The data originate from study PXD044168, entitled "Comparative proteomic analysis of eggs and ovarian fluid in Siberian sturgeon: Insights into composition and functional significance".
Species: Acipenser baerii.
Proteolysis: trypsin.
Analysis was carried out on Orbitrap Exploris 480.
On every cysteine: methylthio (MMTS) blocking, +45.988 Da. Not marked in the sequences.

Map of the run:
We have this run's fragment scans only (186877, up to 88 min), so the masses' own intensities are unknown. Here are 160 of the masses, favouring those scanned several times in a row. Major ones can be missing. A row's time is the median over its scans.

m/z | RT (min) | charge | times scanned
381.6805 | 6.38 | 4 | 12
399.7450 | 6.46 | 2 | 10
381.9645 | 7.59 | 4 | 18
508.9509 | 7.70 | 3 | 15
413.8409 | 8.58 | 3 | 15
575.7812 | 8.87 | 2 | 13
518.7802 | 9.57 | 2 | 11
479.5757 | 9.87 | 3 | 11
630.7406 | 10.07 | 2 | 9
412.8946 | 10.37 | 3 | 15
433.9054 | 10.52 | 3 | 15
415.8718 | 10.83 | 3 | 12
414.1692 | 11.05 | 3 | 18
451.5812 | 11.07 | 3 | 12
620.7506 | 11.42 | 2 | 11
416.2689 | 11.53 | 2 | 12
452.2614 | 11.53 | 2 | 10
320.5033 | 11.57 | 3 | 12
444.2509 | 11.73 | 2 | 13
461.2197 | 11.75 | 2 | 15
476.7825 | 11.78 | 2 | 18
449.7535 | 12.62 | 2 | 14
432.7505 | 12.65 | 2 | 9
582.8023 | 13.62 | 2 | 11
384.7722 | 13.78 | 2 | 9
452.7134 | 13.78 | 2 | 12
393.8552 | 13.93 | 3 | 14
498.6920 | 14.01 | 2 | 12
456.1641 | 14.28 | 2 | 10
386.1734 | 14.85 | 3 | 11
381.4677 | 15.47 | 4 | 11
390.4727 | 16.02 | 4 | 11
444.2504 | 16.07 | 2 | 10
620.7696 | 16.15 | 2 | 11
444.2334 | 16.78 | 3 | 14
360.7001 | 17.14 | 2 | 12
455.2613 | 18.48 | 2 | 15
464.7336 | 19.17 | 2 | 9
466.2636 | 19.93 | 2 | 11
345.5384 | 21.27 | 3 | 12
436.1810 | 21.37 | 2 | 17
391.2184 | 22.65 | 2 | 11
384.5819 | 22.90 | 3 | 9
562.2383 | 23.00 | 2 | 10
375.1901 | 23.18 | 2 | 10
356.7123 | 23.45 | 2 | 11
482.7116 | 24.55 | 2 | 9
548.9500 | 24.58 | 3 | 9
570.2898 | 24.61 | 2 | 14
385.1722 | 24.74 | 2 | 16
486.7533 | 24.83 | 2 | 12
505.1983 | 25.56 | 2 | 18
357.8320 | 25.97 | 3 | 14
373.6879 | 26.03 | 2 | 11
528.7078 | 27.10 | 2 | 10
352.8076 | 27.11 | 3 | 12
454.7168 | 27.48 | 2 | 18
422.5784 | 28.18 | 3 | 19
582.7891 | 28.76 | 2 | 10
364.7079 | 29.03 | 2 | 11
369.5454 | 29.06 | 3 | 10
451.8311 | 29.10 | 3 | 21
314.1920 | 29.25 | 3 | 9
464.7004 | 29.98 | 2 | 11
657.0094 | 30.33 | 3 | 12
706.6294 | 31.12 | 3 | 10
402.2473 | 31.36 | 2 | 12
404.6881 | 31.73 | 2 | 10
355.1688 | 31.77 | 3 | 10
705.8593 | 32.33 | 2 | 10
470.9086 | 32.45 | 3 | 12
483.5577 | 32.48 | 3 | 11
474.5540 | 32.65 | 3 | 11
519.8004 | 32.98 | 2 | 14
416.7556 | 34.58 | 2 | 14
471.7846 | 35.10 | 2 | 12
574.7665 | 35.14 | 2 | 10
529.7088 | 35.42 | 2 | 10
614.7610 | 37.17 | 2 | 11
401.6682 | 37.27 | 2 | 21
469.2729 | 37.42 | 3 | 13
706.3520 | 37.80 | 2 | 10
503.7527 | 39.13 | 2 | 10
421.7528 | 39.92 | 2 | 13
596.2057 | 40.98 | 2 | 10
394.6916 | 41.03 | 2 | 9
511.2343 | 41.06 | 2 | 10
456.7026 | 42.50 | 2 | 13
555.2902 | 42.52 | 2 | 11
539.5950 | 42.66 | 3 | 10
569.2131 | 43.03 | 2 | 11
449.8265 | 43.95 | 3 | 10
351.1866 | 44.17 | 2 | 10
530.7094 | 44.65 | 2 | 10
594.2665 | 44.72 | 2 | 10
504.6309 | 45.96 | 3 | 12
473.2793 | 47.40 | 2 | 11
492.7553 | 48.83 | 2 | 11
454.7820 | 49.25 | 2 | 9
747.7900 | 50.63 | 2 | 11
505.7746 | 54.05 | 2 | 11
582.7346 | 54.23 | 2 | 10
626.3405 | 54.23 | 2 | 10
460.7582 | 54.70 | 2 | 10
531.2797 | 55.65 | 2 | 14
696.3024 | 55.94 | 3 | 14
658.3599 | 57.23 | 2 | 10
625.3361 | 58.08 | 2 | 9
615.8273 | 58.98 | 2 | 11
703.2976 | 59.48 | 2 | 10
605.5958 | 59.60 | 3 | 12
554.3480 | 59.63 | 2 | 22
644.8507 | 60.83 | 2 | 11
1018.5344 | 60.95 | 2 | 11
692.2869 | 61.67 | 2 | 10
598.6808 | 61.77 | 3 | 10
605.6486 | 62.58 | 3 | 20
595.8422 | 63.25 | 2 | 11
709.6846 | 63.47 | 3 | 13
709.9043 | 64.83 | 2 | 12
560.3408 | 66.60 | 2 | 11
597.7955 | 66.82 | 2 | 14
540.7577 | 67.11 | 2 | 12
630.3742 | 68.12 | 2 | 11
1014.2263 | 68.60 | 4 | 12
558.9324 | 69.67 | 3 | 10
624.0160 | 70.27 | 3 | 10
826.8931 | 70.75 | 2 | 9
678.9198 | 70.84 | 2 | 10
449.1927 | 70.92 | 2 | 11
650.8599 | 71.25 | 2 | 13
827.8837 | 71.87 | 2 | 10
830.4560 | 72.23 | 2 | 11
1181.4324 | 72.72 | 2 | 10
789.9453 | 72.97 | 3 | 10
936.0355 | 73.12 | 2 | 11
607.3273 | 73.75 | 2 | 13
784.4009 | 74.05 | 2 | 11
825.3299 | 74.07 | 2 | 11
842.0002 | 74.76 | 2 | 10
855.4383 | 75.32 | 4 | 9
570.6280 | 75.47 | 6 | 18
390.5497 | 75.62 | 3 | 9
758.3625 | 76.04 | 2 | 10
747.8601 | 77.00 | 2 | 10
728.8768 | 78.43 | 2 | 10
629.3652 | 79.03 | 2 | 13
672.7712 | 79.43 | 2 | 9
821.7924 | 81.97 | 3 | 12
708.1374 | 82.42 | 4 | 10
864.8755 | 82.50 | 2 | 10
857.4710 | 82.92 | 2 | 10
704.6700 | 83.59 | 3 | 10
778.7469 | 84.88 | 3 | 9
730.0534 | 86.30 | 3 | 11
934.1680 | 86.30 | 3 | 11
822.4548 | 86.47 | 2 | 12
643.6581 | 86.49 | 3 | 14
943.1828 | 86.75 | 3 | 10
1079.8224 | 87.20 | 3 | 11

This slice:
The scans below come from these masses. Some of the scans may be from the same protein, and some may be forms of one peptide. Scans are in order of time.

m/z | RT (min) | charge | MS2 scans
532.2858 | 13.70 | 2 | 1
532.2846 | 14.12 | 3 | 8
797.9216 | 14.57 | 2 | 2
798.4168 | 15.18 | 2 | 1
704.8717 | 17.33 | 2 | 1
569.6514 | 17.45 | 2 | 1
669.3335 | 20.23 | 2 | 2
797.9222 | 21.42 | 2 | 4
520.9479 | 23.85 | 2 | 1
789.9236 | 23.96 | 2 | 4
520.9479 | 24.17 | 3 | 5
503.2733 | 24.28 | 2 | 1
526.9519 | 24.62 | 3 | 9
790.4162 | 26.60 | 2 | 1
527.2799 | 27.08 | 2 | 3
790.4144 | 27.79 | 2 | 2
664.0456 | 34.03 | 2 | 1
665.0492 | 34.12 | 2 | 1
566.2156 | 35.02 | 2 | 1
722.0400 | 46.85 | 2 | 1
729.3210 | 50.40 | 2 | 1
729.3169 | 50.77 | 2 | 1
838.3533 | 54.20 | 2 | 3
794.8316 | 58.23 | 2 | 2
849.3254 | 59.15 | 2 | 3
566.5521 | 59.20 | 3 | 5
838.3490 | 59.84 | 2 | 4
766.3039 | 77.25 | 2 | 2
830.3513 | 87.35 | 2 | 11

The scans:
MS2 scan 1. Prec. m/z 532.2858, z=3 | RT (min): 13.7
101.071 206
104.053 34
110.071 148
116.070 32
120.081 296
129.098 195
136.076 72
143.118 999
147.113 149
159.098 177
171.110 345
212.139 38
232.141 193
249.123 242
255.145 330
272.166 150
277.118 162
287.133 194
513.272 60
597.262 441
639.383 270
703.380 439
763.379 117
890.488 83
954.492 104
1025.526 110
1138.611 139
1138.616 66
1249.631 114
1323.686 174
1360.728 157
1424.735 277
Candidate: AVTGQLANHPAM[Oxidation]QIK, 99%
Fragment assignments:
* 143.118 = a2
* 703.380 = y6
* 171.110 = b2
* 1424.735 = y13
* 639.383 = y6-64
* 101.071 = immonium Q
* 287.133 = internal-TGQ
* 1323.686 = y12
* 272.166 = b3
* 147.113 = y1
* 110.071 = immonium H
* 1138.611 = y10
* 1249.631 = y11-17
* 1025.526 = y9
* 954.492 = y8
* 890.488 = y8-64
* 513.272 = y9(2+)
* 104.053 = immonium M

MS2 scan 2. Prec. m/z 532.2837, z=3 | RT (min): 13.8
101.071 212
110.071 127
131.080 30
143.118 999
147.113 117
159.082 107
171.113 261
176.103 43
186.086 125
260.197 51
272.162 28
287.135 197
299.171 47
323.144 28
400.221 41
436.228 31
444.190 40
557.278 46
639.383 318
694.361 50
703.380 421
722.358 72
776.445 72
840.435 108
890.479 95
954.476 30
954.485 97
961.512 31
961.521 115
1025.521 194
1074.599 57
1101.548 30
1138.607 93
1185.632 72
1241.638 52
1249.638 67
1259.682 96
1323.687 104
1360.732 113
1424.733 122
The same precursor as scan 1 and at about the same time. Recurring here: scan 1's b3, y1, y6, y8, y9, y10, y12 and y13.
Candidate: AVTGQLANHPAM[Oxidation]QIK, 99%
Fragment assignments:
* 143.118 = a2
* 703.380 = y6
* 639.383 = y6-64
* 171.113 = b2
* 101.071 = immonium Q
* 287.135 = internal-TGQ
* 1025.521 = y9
* 110.071 = immonium H
* 186.086 = internal-GQ
* 1424.733 = y13
* 147.113 = y1
* 961.521 = y9-64
* 1360.732 = y13-64
* 840.435 = y7
* 1323.687 = y12
* 954.485 = y8
* 1259.682 = y12-64
* 890.479 = y8-64
* 1138.607 = y10
* 776.445 = y7-64
* 1249.638 = y11-17
* 1074.599 = y10-64
* 260.197 = y2
* 299.171 = internal-GQL
* 557.278 = internal-PAM[Oxidation]QI
* 400.221 = internal-TGQL
* 444.190 = internal-PAM[Oxidation]Q
* 436.228 = internal-LANH
* 272.162 = b3
* 323.144 = internal-ANH

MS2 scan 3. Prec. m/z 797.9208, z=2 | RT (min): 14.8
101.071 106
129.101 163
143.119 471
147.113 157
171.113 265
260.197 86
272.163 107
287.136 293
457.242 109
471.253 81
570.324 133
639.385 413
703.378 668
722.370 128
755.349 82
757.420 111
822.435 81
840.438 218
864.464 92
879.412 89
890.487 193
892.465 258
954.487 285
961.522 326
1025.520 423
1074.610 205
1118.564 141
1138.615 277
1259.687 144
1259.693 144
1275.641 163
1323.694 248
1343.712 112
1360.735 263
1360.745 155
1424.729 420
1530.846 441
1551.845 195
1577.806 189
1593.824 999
Same neutral mass as scan 2, in a different charge state. Recurring here: scan 2's y2, y6, y7, y8, y9, y10, y12 and y13.
Candidate: AVTGQLANHPAM[Oxidation]QIK, 99%
Fragment assignments:
* 703.378 = y6
* 143.119 = a2
* 1025.520 = y9
* 1424.729 = y13
* 639.385 = y6-64
* 961.522 = y9-64
* 287.136 = internal-TGQ
* 954.487 = y8
* 1138.615 = y10
* 171.113 = b2
* 1360.735 = y13-64
* 892.465 = b9
* 1323.694 = y12
* 840.438 = y7
* 1074.610 = y10-64
* 890.487 = y8-64
* 129.101 = y1-18
* 147.113 = y1
* 1259.687 = y12-64
* 570.324 = b6
* 457.242 = b5
* 272.163 = b3
* 101.071 = immonium Q
* 864.464 = a9
* 260.197 = y2

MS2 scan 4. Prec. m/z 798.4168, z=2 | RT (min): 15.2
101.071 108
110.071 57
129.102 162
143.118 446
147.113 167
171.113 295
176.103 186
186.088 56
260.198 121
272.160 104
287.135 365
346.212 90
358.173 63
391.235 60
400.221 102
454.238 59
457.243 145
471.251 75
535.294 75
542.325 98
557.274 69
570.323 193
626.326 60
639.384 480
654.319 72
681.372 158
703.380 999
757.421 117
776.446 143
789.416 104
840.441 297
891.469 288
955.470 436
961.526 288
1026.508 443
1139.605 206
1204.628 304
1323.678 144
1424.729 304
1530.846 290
Relative to scan 1, this peptide measures about 0.98 Da heavier. Recurring here: scan 1's b2, b3, y1 and y6. Moved by the same mass: that scan's y8 to 955.470, y9 to 1026.508, y10 to 1139.605.
Candidate: AVTGQLAN[Deamidated]HPAM[Oxidation]QIK, 99%
Fragment assignments:
* 703.380 = y6
* 639.384 = y6-64
* 143.118 = a2
* 1026.508 = y9
* 955.470 = y8
* 287.135 = internal-TGQ
* 840.441 = y7
* 171.113 = b2
* 891.469 = y8-64
* 1139.605 = y10
* 570.323 = b6
* 147.113 = y1
* 129.102 = y1-18
* 457.243 = b5
* 776.446 = y7-64
* 260.198 = y2
* 101.071 = immonium Q
* 789.416 = parent-18(2+)
* 272.160 = b3
* 400.221 = internal-TGQL
* 535.294 = y4
* 654.319 = y12-17(2+)
* 557.274 = internal-PAM[Oxidation]QI
* 110.071 = immonium H
* 186.088 = internal-GQ

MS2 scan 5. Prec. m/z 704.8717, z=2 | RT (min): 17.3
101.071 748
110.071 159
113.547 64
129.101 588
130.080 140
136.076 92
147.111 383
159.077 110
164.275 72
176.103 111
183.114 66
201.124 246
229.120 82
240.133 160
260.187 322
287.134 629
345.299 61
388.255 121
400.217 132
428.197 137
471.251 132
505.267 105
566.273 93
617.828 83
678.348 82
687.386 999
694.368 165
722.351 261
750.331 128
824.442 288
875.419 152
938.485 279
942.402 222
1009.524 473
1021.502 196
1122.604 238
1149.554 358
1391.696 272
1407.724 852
Candidate: TGQLANHPAMQIK, 99%
Fragment assignments:
* 687.386 = y6
* 101.071 = immonium Q
* 287.134 = b3
* 129.101 = y1-18
* 1009.524 = y9
* 147.111 = y1
* 1149.554 = b11
* 824.442 = y7
* 938.485 = y8
* 722.351 = b7
* 1122.604 = y10
* 1021.502 = b10
* 110.071 = immonium H
* 428.197 = internal-PAMQ
* 400.217 = b4
* 471.251 = b5
* 388.255 = y3
* 159.077 = b2
* 505.267 = y9(2+)
* 566.273 = b11-18(2+)

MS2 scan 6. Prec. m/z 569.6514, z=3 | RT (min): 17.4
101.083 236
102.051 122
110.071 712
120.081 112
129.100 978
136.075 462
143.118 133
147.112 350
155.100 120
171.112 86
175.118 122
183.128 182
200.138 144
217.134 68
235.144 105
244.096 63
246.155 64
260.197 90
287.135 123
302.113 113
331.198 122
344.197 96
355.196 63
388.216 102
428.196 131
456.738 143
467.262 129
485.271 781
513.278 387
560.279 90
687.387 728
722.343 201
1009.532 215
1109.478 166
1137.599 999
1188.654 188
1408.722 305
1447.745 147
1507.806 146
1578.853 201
Compared with scan 5, the neutral mass is about 298.20 Da heavier. Shared peaks include that scan's y1, y6 and y9. Shifted by that mass: that scan's b11 to 1447.745 (b14 here).
Candidate: KAVTGQLANHPAMQIK, 99%
Fragment assignments:
* 687.387 = y6
* 110.071 = immonium H
* 147.112 = y1
* 1408.722 = y13
* 1009.532 = y9
* 1578.853 = y15
* 1188.654 = b12
* 1447.745 = b14
* 1507.806 = y14
* 200.138 = b2
* 428.196 = internal-PAMQ
* 287.135 = internal-TGQ
* 344.197 = y6(2+)
* 260.197 = y2

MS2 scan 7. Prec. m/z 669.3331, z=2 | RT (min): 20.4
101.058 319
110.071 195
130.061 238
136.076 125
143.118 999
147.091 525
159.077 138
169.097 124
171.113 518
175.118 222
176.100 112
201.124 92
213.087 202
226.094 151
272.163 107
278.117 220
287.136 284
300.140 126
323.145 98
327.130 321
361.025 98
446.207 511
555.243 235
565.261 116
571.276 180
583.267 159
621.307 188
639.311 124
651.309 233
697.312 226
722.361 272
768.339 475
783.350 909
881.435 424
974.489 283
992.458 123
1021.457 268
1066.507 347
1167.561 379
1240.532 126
Compared with scan 3, the neutral mass is about 257.18 Da lighter. Shared peaks include that scan's b2 and b3. Moved by the same mass: scan 3's y6 to 446.207 (y4 here), y7 to 583.267 (y5 here), y8 to 697.312 (y6 here), y9 to 768.339 (y7 here), y10 to 881.435 (y8 here).
Candidate: AVTGQLANHPAMQ, 99%
Fragment assignments:
* 143.118 = a2
* 171.113 = b2
* 446.207 = y4
* 768.339 = y7
* 881.435 = y8
* 1167.561 = y11
* 1066.507 = y10
* 287.136 = internal-TGQ
* 697.312 = y6
* 278.117 = y2
* 110.071 = immonium H
* 583.267 = y5
* 159.077 = internal-TG
* 300.140 = internal-PAM
* 169.097 = internal-PA
* 992.458 = y9-17
* 272.163 = b3
* 323.145 = internal-ANH
* 201.124 = internal-VT

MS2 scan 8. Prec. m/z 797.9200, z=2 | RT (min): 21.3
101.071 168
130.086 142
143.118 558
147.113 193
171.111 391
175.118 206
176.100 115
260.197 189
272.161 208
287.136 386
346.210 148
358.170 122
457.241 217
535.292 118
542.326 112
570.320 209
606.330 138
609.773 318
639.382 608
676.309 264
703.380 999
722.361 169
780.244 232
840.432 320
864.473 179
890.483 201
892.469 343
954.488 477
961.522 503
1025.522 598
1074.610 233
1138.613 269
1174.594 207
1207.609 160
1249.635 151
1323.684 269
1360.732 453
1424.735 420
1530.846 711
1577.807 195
The same precursor as scan 3, but 7 min later. The peaks in common include scan 3's y2, y6, y7, y8, y9, y10, y12 and y13.
Candidate: AVTGQLANHPAM[Oxidation]QIK, 99%
Fragment assignments:
* 703.380 = y6
* 639.382 = y6-64
* 1025.522 = y9
* 143.118 = a2
* 961.522 = y9-64
* 954.488 = y8
* 1360.732 = y13-64
* 1424.735 = y13
* 171.111 = b2
* 287.136 = internal-TGQ
* 892.469 = b9
* 840.432 = y7
* 1323.684 = y12
* 1138.613 = y10
* 1074.610 = y10-64
* 457.241 = b5
* 570.320 = b6
* 272.161 = b3
* 890.483 = y8-64
* 147.113 = y1
* 260.197 = y2
* 864.473 = a9
* 101.071 = immonium Q
* 1207.609 = b12
* 1249.635 = y11-17
* 130.086 = y1-17
* 606.330 = y5
* 535.292 = y4

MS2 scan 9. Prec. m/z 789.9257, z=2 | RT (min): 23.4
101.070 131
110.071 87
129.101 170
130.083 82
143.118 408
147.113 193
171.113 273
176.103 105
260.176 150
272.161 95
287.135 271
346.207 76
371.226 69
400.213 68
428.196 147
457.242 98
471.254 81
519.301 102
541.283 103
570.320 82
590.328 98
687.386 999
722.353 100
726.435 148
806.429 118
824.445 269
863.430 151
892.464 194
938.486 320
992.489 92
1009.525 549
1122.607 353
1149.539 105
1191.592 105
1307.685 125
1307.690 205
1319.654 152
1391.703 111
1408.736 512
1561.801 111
Compared with scan 8, this peptide measures about 15.99 Da lighter. Recurring here: scan 8's b2, b3, b5, b6, b9 and y1. Shifted by that mass: scan 8's y4 to 519.301, y5 to 590.328, y6 to 687.386, y7 to 824.445, y8 to 938.486.
Candidate: AVTGQLANHPAMQIK, 99%
Fragment assignments:
* 687.386 = y6
* 1009.525 = y9
* 1408.736 = y13
* 143.118 = a2
* 1122.607 = y10
* 938.486 = y8
* 171.113 = b2
* 287.135 = internal-TGQ
* 824.445 = y7
* 1307.690 = y12
* 892.464 = b9
* 147.113 = y1
* 129.101 = y1-18
* 1319.654 = b13
* 428.196 = internal-PAMQ
* 101.070 = immonium Q
* 1391.703 = y13-17
* 1191.592 = b12
* 541.283 = internal-PAMQI
* 519.301 = y4
* 457.242 = b5
* 590.328 = y5
* 272.161 = b3
* 992.489 = y9-17
* 110.071 = immonium H
* 570.320 = b6
* 371.226 = y3-17

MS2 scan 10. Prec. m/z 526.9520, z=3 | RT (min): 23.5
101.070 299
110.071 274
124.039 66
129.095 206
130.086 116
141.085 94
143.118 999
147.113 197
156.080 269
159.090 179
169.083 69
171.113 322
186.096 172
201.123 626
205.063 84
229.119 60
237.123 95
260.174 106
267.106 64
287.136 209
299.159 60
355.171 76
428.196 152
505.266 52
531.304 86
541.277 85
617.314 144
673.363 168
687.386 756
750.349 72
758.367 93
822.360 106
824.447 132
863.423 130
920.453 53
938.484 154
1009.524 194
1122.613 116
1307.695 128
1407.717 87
The same neutral mass as scan 9, in a different charge state and at about the same time. Recurring here: scan 9's b2, y1, y6, y7, y8, y9, y10 and y12.
Candidate: AVTGQLANHPAMQIK, 99%
Fragment assignments:
* 143.118 = a2
* 687.386 = y6
* 201.123 = internal-VT
* 171.113 = b2
* 101.070 = immonium Q
* 110.071 = immonium H
* 287.136 = internal-TGQ
* 147.113 = y1
* 1009.524 = y9
* 938.484 = y8
* 428.196 = internal-PAMQ
* 824.447 = y7
* 1307.695 = y12
* 1122.613 = y10
* 130.086 = y1-17
* 541.277 = internal-PAMQI
* 505.266 = y9(2+)

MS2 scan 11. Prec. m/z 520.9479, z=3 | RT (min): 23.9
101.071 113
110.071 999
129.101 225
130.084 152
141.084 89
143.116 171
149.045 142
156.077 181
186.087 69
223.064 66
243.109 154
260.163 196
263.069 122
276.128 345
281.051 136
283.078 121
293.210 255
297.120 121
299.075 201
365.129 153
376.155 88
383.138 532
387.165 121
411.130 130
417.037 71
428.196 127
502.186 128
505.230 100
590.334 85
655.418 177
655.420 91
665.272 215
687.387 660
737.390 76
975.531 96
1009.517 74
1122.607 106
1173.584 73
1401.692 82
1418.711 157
Candidate: AVT[Dehydrated]GQLANHPAMQIK, 35%
Fragment assignments:
* 110.071 = immonium H
* 687.387 = y6
* 129.101 = y1-18
* 143.116 = a2
* 130.084 = y1-17
* 428.196 = internal-PAMQ
* 101.071 = immonium Q
* 1122.607 = y10
* 590.334 = y5
* 737.390 = b8
* 1009.517 = y9
* 1173.584 = b12

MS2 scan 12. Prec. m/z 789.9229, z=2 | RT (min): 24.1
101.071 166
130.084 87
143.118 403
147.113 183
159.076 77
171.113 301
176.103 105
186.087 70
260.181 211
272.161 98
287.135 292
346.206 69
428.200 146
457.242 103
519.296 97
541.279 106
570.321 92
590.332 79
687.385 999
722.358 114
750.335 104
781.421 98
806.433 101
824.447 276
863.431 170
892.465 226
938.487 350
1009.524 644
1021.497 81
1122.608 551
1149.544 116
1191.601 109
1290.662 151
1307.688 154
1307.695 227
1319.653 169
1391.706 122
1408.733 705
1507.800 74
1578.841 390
The same neutral mass as scan 10, at another charge. Recurring here: that scan's b2, y1, y6, y7, y8, y9, y10 and y12.
Candidate: AVTGQLANHPAMQIK, 99%
Fragment assignments:
* 687.385 = y6
* 1408.733 = y13
* 1009.524 = y9
* 1122.608 = y10
* 143.118 = a2
* 1578.841 = parent
* 938.487 = y8
* 171.113 = b2
* 287.135 = internal-TGQ
* 824.447 = y7
* 892.465 = b9
* 147.113 = y1
* 1319.653 = b13
* 101.071 = immonium Q
* 1307.688 = y12
* 1290.662 = y12-17
* 1391.706 = y13-17
* 1191.601 = b12
* 541.279 = internal-PAMQI
* 457.242 = b5
* 272.161 = b3
* 519.296 = y4
* 570.321 = b6
* 130.084 = y1-17
* 590.332 = y5
* 159.076 = internal-TG
* 1507.800 = y14
* 186.087 = internal-GQ

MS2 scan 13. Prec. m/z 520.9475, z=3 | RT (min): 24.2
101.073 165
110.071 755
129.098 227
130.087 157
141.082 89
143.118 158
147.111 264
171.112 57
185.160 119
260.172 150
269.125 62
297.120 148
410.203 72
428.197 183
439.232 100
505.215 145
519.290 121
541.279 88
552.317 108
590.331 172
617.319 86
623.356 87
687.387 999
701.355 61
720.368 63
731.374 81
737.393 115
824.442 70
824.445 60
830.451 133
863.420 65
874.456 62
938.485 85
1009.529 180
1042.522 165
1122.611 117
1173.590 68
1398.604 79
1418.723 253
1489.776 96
Against scan 12, the neutral mass is about 18.01 Da lighter. Shared peaks include scan 12's y1, y4, y5, y6, y7, y8, y9 and y10. Moved by the same mass: scan 12's b5 to 439.232, b6 to 552.317, b9 to 874.456, b12 to 1173.590, y14 to 1489.776.
Candidate: AVT[Dehydrated]GQLANHPAMQIK, 85%
Fragment assignments:
* 687.387 = y6
* 110.071 = immonium H
* 147.111 = y1
* 428.197 = internal-PAMQ
* 1009.529 = y9
* 590.331 = y5
* 101.073 = immonium Q
* 143.118 = a2
* 130.087 = y1-17
* 519.290 = y4
* 1122.611 = y10
* 737.393 = b8
* 552.317 = b6
* 439.232 = b5
* 1489.776 = y14
* 541.279 = internal-PAMQI
* 623.356 = b7
* 617.319 = y11-17(2+)
* 938.485 = y8
* 1173.590 = b12
* 720.368 = b8-17
* 874.456 = b9
* 269.125 = internal-T[Dehydrated]GQ
* 824.445 = y7
* 171.112 = b2

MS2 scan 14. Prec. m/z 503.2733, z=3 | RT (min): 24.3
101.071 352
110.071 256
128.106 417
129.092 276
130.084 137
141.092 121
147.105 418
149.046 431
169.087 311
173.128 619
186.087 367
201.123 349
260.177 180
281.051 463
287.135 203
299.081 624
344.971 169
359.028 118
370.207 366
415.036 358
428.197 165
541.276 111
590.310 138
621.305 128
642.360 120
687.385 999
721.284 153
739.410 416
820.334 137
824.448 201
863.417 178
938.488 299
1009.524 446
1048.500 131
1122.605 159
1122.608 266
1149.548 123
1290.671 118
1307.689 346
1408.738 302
Relative to scan 12, this peptide measures about 71.03 Da lighter. Shared peaks include that scan's y6, y7, y8, y9, y10, y12 and y13. Shifted by that mass: that scan's b3 to 201.123 (b2 here).
Candidate: VTGQLANHPAMQIK, 99%
Fragment assignments:
* 687.385 = y6
* 173.128 = a2
* 1009.524 = y9
* 370.207 = internal-GQLA
* 101.071 = immonium Q
* 201.123 = b2
* 1307.689 = y12
* 1408.738 = y13
* 938.488 = y8
* 1122.608 = y10
* 110.071 = immonium H
* 287.135 = internal-TGQ
* 824.448 = y7
* 428.197 = internal-PAMQ
* 130.084 = y1-17
* 1290.671 = y12-17
* 541.276 = internal-PAMQI

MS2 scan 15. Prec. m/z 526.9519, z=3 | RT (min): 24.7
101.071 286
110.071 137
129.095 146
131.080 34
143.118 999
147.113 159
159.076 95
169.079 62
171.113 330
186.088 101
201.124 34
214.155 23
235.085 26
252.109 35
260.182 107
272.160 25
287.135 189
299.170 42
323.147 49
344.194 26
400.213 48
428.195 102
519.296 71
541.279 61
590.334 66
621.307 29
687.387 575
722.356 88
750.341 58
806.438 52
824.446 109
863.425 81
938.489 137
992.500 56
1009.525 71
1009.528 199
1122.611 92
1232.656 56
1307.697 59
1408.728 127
The same precursor as scan 10. Recurring here: scan 10's b2, y1, y6, y7, y8, y9, y10 and y12.
Candidate: AVTGQLANHPAMQIK, 99%
Fragment assignments:
* 143.118 = a2
* 687.387 = y6
* 171.113 = b2
* 101.071 = immonium Q
* 287.135 = internal-TGQ
* 147.113 = y1
* 110.071 = immonium H
* 938.489 = y8
* 1408.728 = y13
* 824.446 = y7
* 428.195 = internal-PAMQ
* 186.088 = internal-GQ
* 159.076 = internal-TG
* 1122.611 = y10
* 519.296 = y4
* 1009.525 = y9
* 590.334 = y5
* 541.279 = internal-PAMQI
* 1307.697 = y12
* 992.500 = y9-17
* 323.147 = internal-ANH
* 299.170 = internal-GQL
* 252.109 = internal-NH
* 201.124 = internal-VT
* 131.080 = internal-TG-28
* 344.194 = y6(2+)
* 272.160 = b3

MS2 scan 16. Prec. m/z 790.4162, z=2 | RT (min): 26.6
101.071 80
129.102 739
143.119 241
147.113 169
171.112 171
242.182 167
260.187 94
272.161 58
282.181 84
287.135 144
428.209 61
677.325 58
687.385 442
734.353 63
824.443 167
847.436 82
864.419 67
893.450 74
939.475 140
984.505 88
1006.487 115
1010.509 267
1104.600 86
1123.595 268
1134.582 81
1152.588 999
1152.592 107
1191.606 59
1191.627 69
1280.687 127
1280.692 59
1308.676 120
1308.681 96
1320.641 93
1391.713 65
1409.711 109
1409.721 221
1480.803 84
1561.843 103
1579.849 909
Compared with scan 9, this peptide measures about 0.98 Da heavier. The peaks in common include scan 9's b2, b3, y1, y6 and y7. Moved by the same mass: scan 9's b9 to 893.450, b13 to 1320.641, y8 to 939.475, y9 to 1010.509, y10 to 1123.595.
Candidate: AVTGQLAN[Deamidated]HPAMQIK, 99%
Fragment assignments:
* 129.102 = y1-18
* 687.385 = y6
* 1123.595 = y10
* 1010.509 = y9
* 143.119 = a2
* 1409.721 = y13
* 171.112 = b2
* 147.113 = y1
* 824.443 = y7
* 287.135 = internal-TGQ
* 939.475 = y8
* 1308.676 = y12
* 1320.641 = b13
* 101.071 = immonium Q
* 893.450 = b9
* 1391.713 = y13-18
* 272.161 = b3

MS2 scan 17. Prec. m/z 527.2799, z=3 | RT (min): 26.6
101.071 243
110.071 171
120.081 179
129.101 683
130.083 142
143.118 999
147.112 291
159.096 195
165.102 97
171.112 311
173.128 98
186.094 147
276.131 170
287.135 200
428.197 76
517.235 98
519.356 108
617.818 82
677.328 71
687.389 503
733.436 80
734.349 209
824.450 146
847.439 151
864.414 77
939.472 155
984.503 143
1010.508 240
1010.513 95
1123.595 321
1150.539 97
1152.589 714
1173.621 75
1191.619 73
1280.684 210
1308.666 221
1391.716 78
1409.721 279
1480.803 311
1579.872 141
The same neutral mass as scan 16, at another charge and at about the same time. Shared peaks include scan 16's y1, y6, y7, y8, y9, y10, y12 and y13.
Candidate: AVTGQLAN[Deamidated]HPAMQIK, 99%
Fragment assignments:
* 143.118 = a2
* 129.101 = y1-18
* 687.389 = y6
* 1123.595 = y10
* 171.112 = b2
* 147.112 = y1
* 1409.721 = y13
* 101.071 = immonium Q
* 1010.508 = y9
* 1308.666 = y12
* 287.135 = internal-TGQ
* 110.071 = immonium H
* 939.472 = y8
* 824.450 = y7
* 617.818 = y11-17(2+)
* 1391.716 = y13-18
* 428.197 = internal-PAMQ

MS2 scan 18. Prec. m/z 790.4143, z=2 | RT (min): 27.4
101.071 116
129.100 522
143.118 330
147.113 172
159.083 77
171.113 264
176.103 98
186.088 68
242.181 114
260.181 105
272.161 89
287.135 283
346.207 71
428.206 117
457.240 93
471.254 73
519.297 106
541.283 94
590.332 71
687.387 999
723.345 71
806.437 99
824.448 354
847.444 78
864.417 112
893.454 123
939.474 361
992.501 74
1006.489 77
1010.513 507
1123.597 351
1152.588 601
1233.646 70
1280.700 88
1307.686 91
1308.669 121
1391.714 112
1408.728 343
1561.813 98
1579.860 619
The same precursor as scan 16. Shared peaks include scan 16's b9, y1, y6, y7, y8, y9, y10 and y12.
Candidate: AVTGQLAN[Deamidated]HPAMQIK, 99%
Fragment assignments:
* 687.387 = y6
* 1010.513 = y9
* 939.474 = y8
* 824.448 = y7
* 1123.597 = y10
* 143.118 = a2
* 287.135 = internal-TGQ
* 171.113 = b2
* 147.113 = y1
* 893.454 = b9
* 1308.669 = y12
* 101.071 = immonium Q
* 1391.714 = y13-18
* 519.297 = y4
* 541.283 = internal-PAMQI
* 457.240 = b5
* 272.161 = b3
* 590.332 = y5
* 186.088 = internal-GQ

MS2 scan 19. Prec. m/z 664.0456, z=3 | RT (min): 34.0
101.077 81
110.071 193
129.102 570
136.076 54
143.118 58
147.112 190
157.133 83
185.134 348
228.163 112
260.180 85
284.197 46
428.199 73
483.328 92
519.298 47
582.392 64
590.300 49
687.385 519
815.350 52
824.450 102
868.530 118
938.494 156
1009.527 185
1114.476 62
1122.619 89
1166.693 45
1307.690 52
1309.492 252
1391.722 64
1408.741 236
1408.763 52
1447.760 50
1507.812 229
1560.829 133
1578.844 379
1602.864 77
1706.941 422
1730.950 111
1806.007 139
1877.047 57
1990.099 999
Against scan 6, the neutral mass is about 283.18 Da heavier. Shared peaks include that scan's y1, y6, y9, y13, y14 and y15. Moved by the same mass: that scan's b2 to 483.328 (b5 here), b14 to 1730.950 (b17 here).
Candidate: IAVKAVTGQLANHPAMQIK, 99%
Fragment assignments:
* 129.102 = y1-18
* 687.385 = y6
* 1706.941 = y16
* 1578.844 = y15
* 1408.741 = y13
* 1507.812 = y14
* 110.071 = immonium H
* 147.112 = y1
* 1009.527 = y9
* 938.494 = y8
* 1806.007 = y17
* 1560.829 = y15-18
* 868.530 = b9
* 1730.950 = b17
* 824.450 = y7
* 483.328 = b5
* 1122.619 = y10
* 157.133 = a2
* 1602.864 = b16
* 428.199 = internal-PAMQ
* 582.392 = b6
* 1391.722 = y13-17
* 1877.047 = y18
* 1307.690 = y12
* 519.298 = y4
* 284.197 = b3
* 1166.693 = b12

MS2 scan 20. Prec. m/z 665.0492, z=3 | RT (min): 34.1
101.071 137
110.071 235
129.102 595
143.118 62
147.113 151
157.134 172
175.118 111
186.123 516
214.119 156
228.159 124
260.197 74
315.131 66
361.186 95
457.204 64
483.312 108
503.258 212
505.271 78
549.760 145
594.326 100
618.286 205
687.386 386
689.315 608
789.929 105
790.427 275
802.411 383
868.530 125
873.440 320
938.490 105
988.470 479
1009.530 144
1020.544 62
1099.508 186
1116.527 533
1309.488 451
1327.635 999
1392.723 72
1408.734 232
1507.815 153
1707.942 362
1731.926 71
Candidate: IAVKAVTGQLANHPAMQIK selected as M+3, 99%
Fragment assignments:
* 129.102 = y1-18
* 687.386 = y6
* 790.427 = y15(2+) isotope
* 110.071 = immonium H
* 1408.734 = y13
* 157.134 = a2
* 1507.815 = y14
* 147.113 = y1
* 1009.530 = y9
* 101.071 = immonium Q
* 868.530 = b9
* 938.490 = y8
* 789.929 = y15(2+)
* 505.271 = y9(2+)
* 260.197 = y2

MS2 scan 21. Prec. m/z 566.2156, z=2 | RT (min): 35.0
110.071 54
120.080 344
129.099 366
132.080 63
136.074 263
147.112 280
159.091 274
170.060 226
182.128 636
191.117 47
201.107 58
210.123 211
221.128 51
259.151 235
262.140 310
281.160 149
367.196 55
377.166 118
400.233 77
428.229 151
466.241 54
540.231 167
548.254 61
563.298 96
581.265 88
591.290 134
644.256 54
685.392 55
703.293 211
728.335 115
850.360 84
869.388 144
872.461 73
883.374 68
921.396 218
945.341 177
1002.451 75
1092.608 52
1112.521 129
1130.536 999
Candidate: WGDECQGYK, 80%
Fragment assignments:
* 147.112 = y1
* 159.091 = immonium W
* 136.074 = immonium Y
* 945.341 = y8
* 367.196 = y3
* 644.256 = y5

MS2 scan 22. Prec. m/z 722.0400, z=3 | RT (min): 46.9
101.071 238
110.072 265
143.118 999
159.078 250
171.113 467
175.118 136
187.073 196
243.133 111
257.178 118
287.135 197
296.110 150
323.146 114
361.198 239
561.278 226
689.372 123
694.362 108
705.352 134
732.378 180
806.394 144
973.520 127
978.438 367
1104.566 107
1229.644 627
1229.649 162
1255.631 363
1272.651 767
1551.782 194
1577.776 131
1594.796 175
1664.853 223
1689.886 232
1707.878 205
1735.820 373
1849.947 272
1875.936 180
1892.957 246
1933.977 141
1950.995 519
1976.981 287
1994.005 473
Relative to scan 9, this peptide measures about 585.26 Da heavier. Recurring here: scan 9's b2. Moved by the same mass: scan 9's y1 to 732.378 (y5 here), y4 to 1104.566 (y8 here), y6 to 1272.651 (y10 here), y9 to 1594.796 (y13 here), y10 to 1707.878 (y14 here).
Candidate: AVTGQLANHPAMQIK[Carbamyl]AEWR, 80%
Fragment assignments:
* 143.118 = a2
* 1272.651 = y10
* 1994.005 = y17
* 171.113 = b2
* 1255.631 = y10-17
* 1976.981 = y17-17
* 110.072 = immonium H
* 159.078 = internal-TG
* 1892.957 = y16
* 361.198 = y2
* 101.071 = immonium Q
* 561.278 = y4
* 1707.878 = y14
* 287.135 = internal-TGQ
* 1875.936 = y16-17
* 732.378 = y5
* 1594.796 = y13
* 175.118 = y1
* 705.352 = y11(2+)
* 1577.776 = y13-17
* 973.520 = y7
* 323.146 = internal-ANH
* 1104.566 = y8

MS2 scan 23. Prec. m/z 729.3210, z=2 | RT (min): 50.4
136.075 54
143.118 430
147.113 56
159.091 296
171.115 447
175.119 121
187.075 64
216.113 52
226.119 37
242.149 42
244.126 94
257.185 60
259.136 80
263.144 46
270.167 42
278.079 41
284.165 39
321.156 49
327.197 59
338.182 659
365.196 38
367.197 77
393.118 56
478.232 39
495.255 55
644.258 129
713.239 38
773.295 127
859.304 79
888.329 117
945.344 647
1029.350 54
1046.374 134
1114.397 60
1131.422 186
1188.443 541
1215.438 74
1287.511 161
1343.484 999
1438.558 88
Candidate: AVVGWGDECQGYK, 90%
Fragment assignments:
* 945.344 = y8
* 1188.443 = y10
* 171.115 = b2
* 143.118 = a2
* 159.091 = immonium W
* 1131.422 = y9
* 1287.511 = y11
* 644.258 = y5
* 773.295 = y6
* 888.329 = y7
* 367.197 = y3
* 1114.397 = y9-17
* 147.113 = y1
* 495.255 = y4
* 136.075 = immonium Y
* 478.232 = y4-17

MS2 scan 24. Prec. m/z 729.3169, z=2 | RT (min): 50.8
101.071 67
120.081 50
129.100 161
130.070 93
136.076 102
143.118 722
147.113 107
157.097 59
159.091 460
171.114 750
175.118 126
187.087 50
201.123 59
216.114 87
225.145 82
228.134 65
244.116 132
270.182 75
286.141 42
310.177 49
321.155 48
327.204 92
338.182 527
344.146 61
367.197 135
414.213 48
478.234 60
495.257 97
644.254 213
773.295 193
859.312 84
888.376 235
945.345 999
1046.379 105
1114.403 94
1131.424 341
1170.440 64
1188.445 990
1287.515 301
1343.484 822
Same precursor as scan 23 and at about the same time. The peaks in common include that scan's y3, y4, y5, y6, y8, y9, y10 and y11.
Candidate: AVVGWGDECQGYK, 99%
Fragment assignments:
* 945.345 = y8
* 1188.445 = y10
* 171.114 = b2
* 143.118 = a2
* 159.091 = immonium W
* 1131.424 = y9
* 1287.515 = y11
* 644.254 = y5
* 773.295 = y6
* 367.197 = y3
* 147.113 = y1
* 136.076 = immonium Y
* 495.257 = y4
* 1114.403 = y9-17
* 327.204 = b4
* 270.182 = b3
* 101.071 = immonium Q
* 1170.440 = y10-18
* 478.234 = y4-17
* 157.097 = internal-VG
* 310.177 = y2

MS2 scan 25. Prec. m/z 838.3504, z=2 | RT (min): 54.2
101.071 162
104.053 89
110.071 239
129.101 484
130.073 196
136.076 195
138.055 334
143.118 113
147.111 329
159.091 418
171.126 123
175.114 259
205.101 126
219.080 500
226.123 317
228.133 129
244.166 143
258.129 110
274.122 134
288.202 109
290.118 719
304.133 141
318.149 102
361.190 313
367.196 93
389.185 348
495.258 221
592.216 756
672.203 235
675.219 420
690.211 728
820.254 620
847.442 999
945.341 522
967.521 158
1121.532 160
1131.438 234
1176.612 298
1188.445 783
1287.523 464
Compared with scan 23, the neutral mass is about 218.06 Da heavier. Recurring here: that scan's y1, y3, y4, y8, y9, y10 and y11.
Candidate: AM[Oxidation]AVVGWGDECQGYK, 99%
Fragment assignments:
* 1188.445 = y10
* 290.118 = b3
* 945.341 = y8
* 219.080 = b2
* 129.101 = y1-18
* 1287.523 = y11
* 159.091 = immonium W
* 389.185 = b4
* 147.111 = y1
* 361.190 = a4
* 1131.438 = y9
* 495.258 = y4
* 136.076 = immonium Y
* 101.071 = immonium Q
* 318.149 = internal-M[Oxidation]AV
* 367.196 = y3
* 104.053 = immonium M

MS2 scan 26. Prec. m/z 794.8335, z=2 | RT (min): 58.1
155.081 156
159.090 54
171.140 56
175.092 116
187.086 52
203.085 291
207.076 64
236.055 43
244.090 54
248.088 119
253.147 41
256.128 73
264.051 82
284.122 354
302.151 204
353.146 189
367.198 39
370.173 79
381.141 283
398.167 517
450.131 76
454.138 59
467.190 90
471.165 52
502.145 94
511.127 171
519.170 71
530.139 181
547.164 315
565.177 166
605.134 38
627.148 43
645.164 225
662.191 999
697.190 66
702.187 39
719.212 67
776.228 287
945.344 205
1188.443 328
Compared with scan 23, this peptide measures about 131.02 Da heavier. Recurring here: scan 23's y3, y8 and y10.
Candidate: MAVVGWGDECQGYK, 75%
Fragment assignments:
* 1188.443 = y10
* 203.085 = b2
* 945.344 = y8
* 302.151 = b3
* 175.092 = a2
* 159.090 = immonium W
* 367.198 = y3

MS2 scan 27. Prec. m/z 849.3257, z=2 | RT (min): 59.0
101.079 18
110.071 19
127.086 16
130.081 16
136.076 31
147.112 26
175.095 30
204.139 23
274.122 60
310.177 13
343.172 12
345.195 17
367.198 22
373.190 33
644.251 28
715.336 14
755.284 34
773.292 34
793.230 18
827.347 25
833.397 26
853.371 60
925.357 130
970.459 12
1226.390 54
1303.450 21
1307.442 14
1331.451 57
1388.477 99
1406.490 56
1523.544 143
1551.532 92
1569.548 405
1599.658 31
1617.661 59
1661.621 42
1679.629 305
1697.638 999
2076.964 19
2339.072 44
Relative to scan 23, the neutral mass is about 240.01 Da heavier. The peaks in common include that scan's y1, y3, y5 and y6.
Candidate: AMAVVGWGDECQGYK + a calcium ion in place of two protons (+37.947 Da) (site open), 90%
Fragment assignments:
* 1697.638 = parent
* 1523.544 = a14
* 925.357 = b9
* 1388.477 = b13
* 1551.532 = b14
* 274.122 = b3
* 1331.451 = b12
* 1226.390 = y10
* 773.292 = y6
* 755.284 = y6-18
* 373.190 = b4
* 136.076 = immonium Y
* 644.251 = y5
* 147.112 = y1
* 367.198 = y3
* 1303.450 = a12
* 345.195 = a4
* 1307.442 = y11-18
* 310.177 = y2

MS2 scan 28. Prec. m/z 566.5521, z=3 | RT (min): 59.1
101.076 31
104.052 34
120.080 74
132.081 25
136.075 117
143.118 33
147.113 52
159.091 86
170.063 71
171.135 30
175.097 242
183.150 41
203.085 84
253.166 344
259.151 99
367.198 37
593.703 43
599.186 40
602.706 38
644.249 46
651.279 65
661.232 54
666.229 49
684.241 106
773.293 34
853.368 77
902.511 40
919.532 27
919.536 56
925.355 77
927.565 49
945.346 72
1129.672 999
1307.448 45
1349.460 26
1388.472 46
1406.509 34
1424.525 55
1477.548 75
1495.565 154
The same neutral mass as scan 27, in a different charge state and at about the same time. The peaks in common include that scan's b9, b13, y1, y3, y5 and y6.
Candidate: AMAVVGWGDECQGYK with a calcium ion in place of two protons (+37.947 Da); the site is not settled, 90%
Fragment assignments:
* 1495.565 = y13
* 136.075 = immonium Y
* 159.091 = immonium W
* 203.085 = b2
* 925.355 = b9
* 1477.548 = y13-18
* 1424.525 = y12
* 147.113 = y1
* 1388.472 = b13
* 644.249 = y5
* 1307.448 = y11-18
* 367.198 = y3
* 773.293 = y6
* 1406.509 = y12-18
* 104.052 = immonium M

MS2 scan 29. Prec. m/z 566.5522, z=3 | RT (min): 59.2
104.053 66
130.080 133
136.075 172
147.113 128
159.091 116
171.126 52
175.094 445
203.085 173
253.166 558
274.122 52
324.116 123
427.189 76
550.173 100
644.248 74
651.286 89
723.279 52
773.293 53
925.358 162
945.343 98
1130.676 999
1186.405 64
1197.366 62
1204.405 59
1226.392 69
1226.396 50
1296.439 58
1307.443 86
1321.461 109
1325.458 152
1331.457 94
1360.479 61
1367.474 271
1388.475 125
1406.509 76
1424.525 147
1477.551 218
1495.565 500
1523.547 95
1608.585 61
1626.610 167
Same precursor as scan 28 and at about the same time. The peaks in common include that scan's b2, b9, b13, y1, y5, y6, y12 and y13.
Candidate: AMAVVGWGDECQGYK, carrying a calcium ion in place of two protons (+37.947 Da) at an undetermined site, 90%
Fragment assignments:
* 1495.565 = y13
* 1477.551 = y13-18
* 203.085 = b2
* 136.075 = immonium Y
* 1626.610 = y14
* 925.358 = b9
* 1325.458 = y11
* 1424.525 = y12
* 147.113 = y1
* 1388.475 = b13
* 159.091 = immonium W
* 1331.457 = b12
* 1307.443 = y11-18
* 1406.509 = y12-18
* 644.248 = y5
* 1226.392 = y10
* 104.053 = immonium M
* 1360.479 = a13
* 1608.585 = y14-18
* 773.293 = y6
* 274.122 = b3

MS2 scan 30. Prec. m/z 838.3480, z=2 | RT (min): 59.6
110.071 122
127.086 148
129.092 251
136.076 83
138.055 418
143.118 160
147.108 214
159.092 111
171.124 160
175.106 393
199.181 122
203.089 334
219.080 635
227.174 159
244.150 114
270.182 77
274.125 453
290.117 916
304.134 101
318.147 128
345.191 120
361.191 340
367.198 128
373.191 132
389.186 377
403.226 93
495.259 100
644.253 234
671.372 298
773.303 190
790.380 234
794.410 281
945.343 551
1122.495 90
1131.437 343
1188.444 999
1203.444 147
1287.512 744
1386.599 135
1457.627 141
The same precursor as scan 25, but 5 min later. Shared peaks include scan 25's b3, b4, y3, y4, y8, y9, y10 and y11.
Candidate: AM[Oxidation]AVVGWGDECQGYK, 99%
Fragment assignments:
* 1188.444 = y10
* 290.117 = b3
* 1287.512 = y11
* 219.080 = b2
* 945.343 = y8
* 389.186 = b4
* 1131.437 = y9
* 361.191 = a4
* 644.253 = y5
* 773.303 = y6
* 1457.627 = y13
* 367.198 = y3
* 318.147 = internal-M[Oxidation]AV
* 159.092 = immonium W
* 495.259 = y4
* 136.076 = immonium Y
* 270.182 = internal-AVV

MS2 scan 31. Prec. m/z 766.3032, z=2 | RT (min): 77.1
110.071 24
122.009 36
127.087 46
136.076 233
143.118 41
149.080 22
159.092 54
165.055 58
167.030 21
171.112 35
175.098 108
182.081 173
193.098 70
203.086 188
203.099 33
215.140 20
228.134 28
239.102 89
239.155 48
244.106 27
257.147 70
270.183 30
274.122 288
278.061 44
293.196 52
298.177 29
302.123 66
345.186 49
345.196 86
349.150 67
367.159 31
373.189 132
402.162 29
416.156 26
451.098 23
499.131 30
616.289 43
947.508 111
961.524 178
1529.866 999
Candidate: AMAVVGWGDECQGY, 90%
Fragment assignments:
* 274.122 = b3
* 136.076 = immonium Y
* 203.086 = b2
* 182.081 = y1
* 373.189 = b4
* 239.102 = y2
* 345.196 = a4
* 349.150 = y3-18
* 159.092 = immonium W
* 367.159 = y3
* 499.131 = y4-17
* 270.183 = internal-AVV
* 416.156 = internal-GWGD
* 451.098 = internal-GDEC

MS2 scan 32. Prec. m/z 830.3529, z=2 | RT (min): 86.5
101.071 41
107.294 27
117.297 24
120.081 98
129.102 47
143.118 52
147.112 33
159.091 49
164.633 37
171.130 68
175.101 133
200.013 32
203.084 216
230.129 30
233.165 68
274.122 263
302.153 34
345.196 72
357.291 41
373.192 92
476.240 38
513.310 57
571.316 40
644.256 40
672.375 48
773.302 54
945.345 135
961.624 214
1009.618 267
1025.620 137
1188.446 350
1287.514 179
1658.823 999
Relative to scan 30, this peptide measures about 15.99 Da lighter. Recurring here: that scan's y5, y6, y8, y10 and y11. Moved by the same mass: that scan's b2 to 203.084, b3 to 274.122, b4 to 373.192.
Candidate: AMAVVGWGDECQGYK, 99%
Fragment assignments:
* 1188.446 = y10
* 274.122 = b3
* 203.084 = b2
* 1287.514 = y11
* 945.345 = y8
* 373.192 = b4
* 345.196 = a4
* 773.302 = y6
* 159.091 = immonium W
* 129.102 = y1-18
* 101.071 = immonium Q
* 644.256 = y5
* 302.153 = internal-MAV
* 147.112 = y1

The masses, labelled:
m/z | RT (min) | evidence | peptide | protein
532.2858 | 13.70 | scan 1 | AVTGQLANHPAM[Oxidation]QIK | Vitellogenin (A0A662YPP2)
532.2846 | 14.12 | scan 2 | AVTGQLANHPAM[Oxidation]QIK | Vitellogenin (A0A662YPP2)
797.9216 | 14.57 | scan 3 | AVTGQLANHPAM[Oxidation]QIK | Vitellogenin (A0A662YPP2)
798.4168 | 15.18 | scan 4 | AVTGQLAN[Deamidated]HPAM[Oxidation]QIK | Vitellogenin (A0A662YPP2)
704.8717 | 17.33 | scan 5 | TGQLANHPAMQIK | Vitellogenin (A0A662YPP2)
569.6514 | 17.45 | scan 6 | KAVTGQLANHPAMQIK | Vitellogenin (A0A662YPP2)
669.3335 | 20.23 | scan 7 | AVTGQLANHPAMQ | Vitellogenin (A0A662YPP2)
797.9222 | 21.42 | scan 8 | AVTGQLANHPAM[Oxidation]QIK | Vitellogenin (A0A662YPP2)
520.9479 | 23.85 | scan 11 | AVT[Dehydrated]GQLANHPAMQIK (only a guess) | Vitellogenin (A0A662YPP2), if the peptide is right
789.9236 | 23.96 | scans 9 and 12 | AVTGQLANHPAMQIK | Vitellogenin (A0A662YPP2)
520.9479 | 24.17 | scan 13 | AVT[Dehydrated]GQLANHPAMQIK | Vitellogenin (A0A662YPP2)
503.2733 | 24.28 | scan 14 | VTGQLANHPAMQIK | Vitellogenin (A0A662YPP2)
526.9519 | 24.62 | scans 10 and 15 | AVTGQLANHPAMQIK | Vitellogenin (A0A662YPP2)
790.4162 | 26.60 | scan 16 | AVTGQLAN[Deamidated]HPAMQIK | Vitellogenin (A0A662YPP2)
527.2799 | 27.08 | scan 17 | AVTGQLAN[Deamidated]HPAMQIK | Vitellogenin (A0A662YPP2)
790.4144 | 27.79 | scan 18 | AVTGQLAN[Deamidated]HPAMQIK | Vitellogenin (A0A662YPP2)
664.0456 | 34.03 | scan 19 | IAVKAVTGQLANHPAMQIK | Vitellogenin (A0A662YPP2)
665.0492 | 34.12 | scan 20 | IAVKAVTGQLANHPAMQIK selected as M+3 | Vitellogenin (A0A662YPP2)
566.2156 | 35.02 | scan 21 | WGDECQGYK (uncertain) | Vitellogenin (A0A662YPP2), if the peptide is right
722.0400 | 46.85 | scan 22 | AVTGQLANHPAMQIK[Carbamyl]AEWR (uncertain) | Vitellogenin (A0A662YPP2), if the peptide is right
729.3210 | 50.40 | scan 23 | AVVGWGDECQGYK | Vitellogenin (A0A662YPP2)
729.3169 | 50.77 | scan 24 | AVVGWGDECQGYK | Vitellogenin (A0A662YPP2)
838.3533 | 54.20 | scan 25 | AM[Oxidation]AVVGWGDECQGYK | Vitellogenin (A0A662YPP2)
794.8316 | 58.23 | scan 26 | MAVVGWGDECQGYK (uncertain) | Vitellogenin (A0A662YPP2), if the peptide is right
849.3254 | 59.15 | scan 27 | AMAVVGWGDECQGYK with a calcium ion in place of two protons (+37.947 Da) (unlocalised) | Vitellogenin (A0A662YPP2)
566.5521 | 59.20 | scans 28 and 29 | AMAVVGWGDECQGYK plus a calcium ion in place of two protons (+37.947 Da), site not determined | Vitellogenin (A0A662YPP2)
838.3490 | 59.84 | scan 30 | AM[Oxidation]AVVGWGDECQGYK | Vitellogenin (A0A662YPP2)
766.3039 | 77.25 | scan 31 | AMAVVGWGDECQGY | Vitellogenin (A0A662YPP2)
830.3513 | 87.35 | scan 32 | AMAVVGWGDECQGYK | Vitellogenin (A0A662YPP2)

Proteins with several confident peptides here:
- Scans 1, 2, 3, 4, 5, 6, 7, 8, 9, 10, 12, 13, 14, 15, 16, 17, 18, 19, 20, 23, 24, 25, 27, 28, 29, 30, 31 and 32: 9 peptides of Vitellogenin (EOD39_12989, A0A662YPP2, Acipenser ruthenus). These scans cover residues 1225-1258 of its 1635 residues. Scans 11, 21, 22 and 26 may belong here too.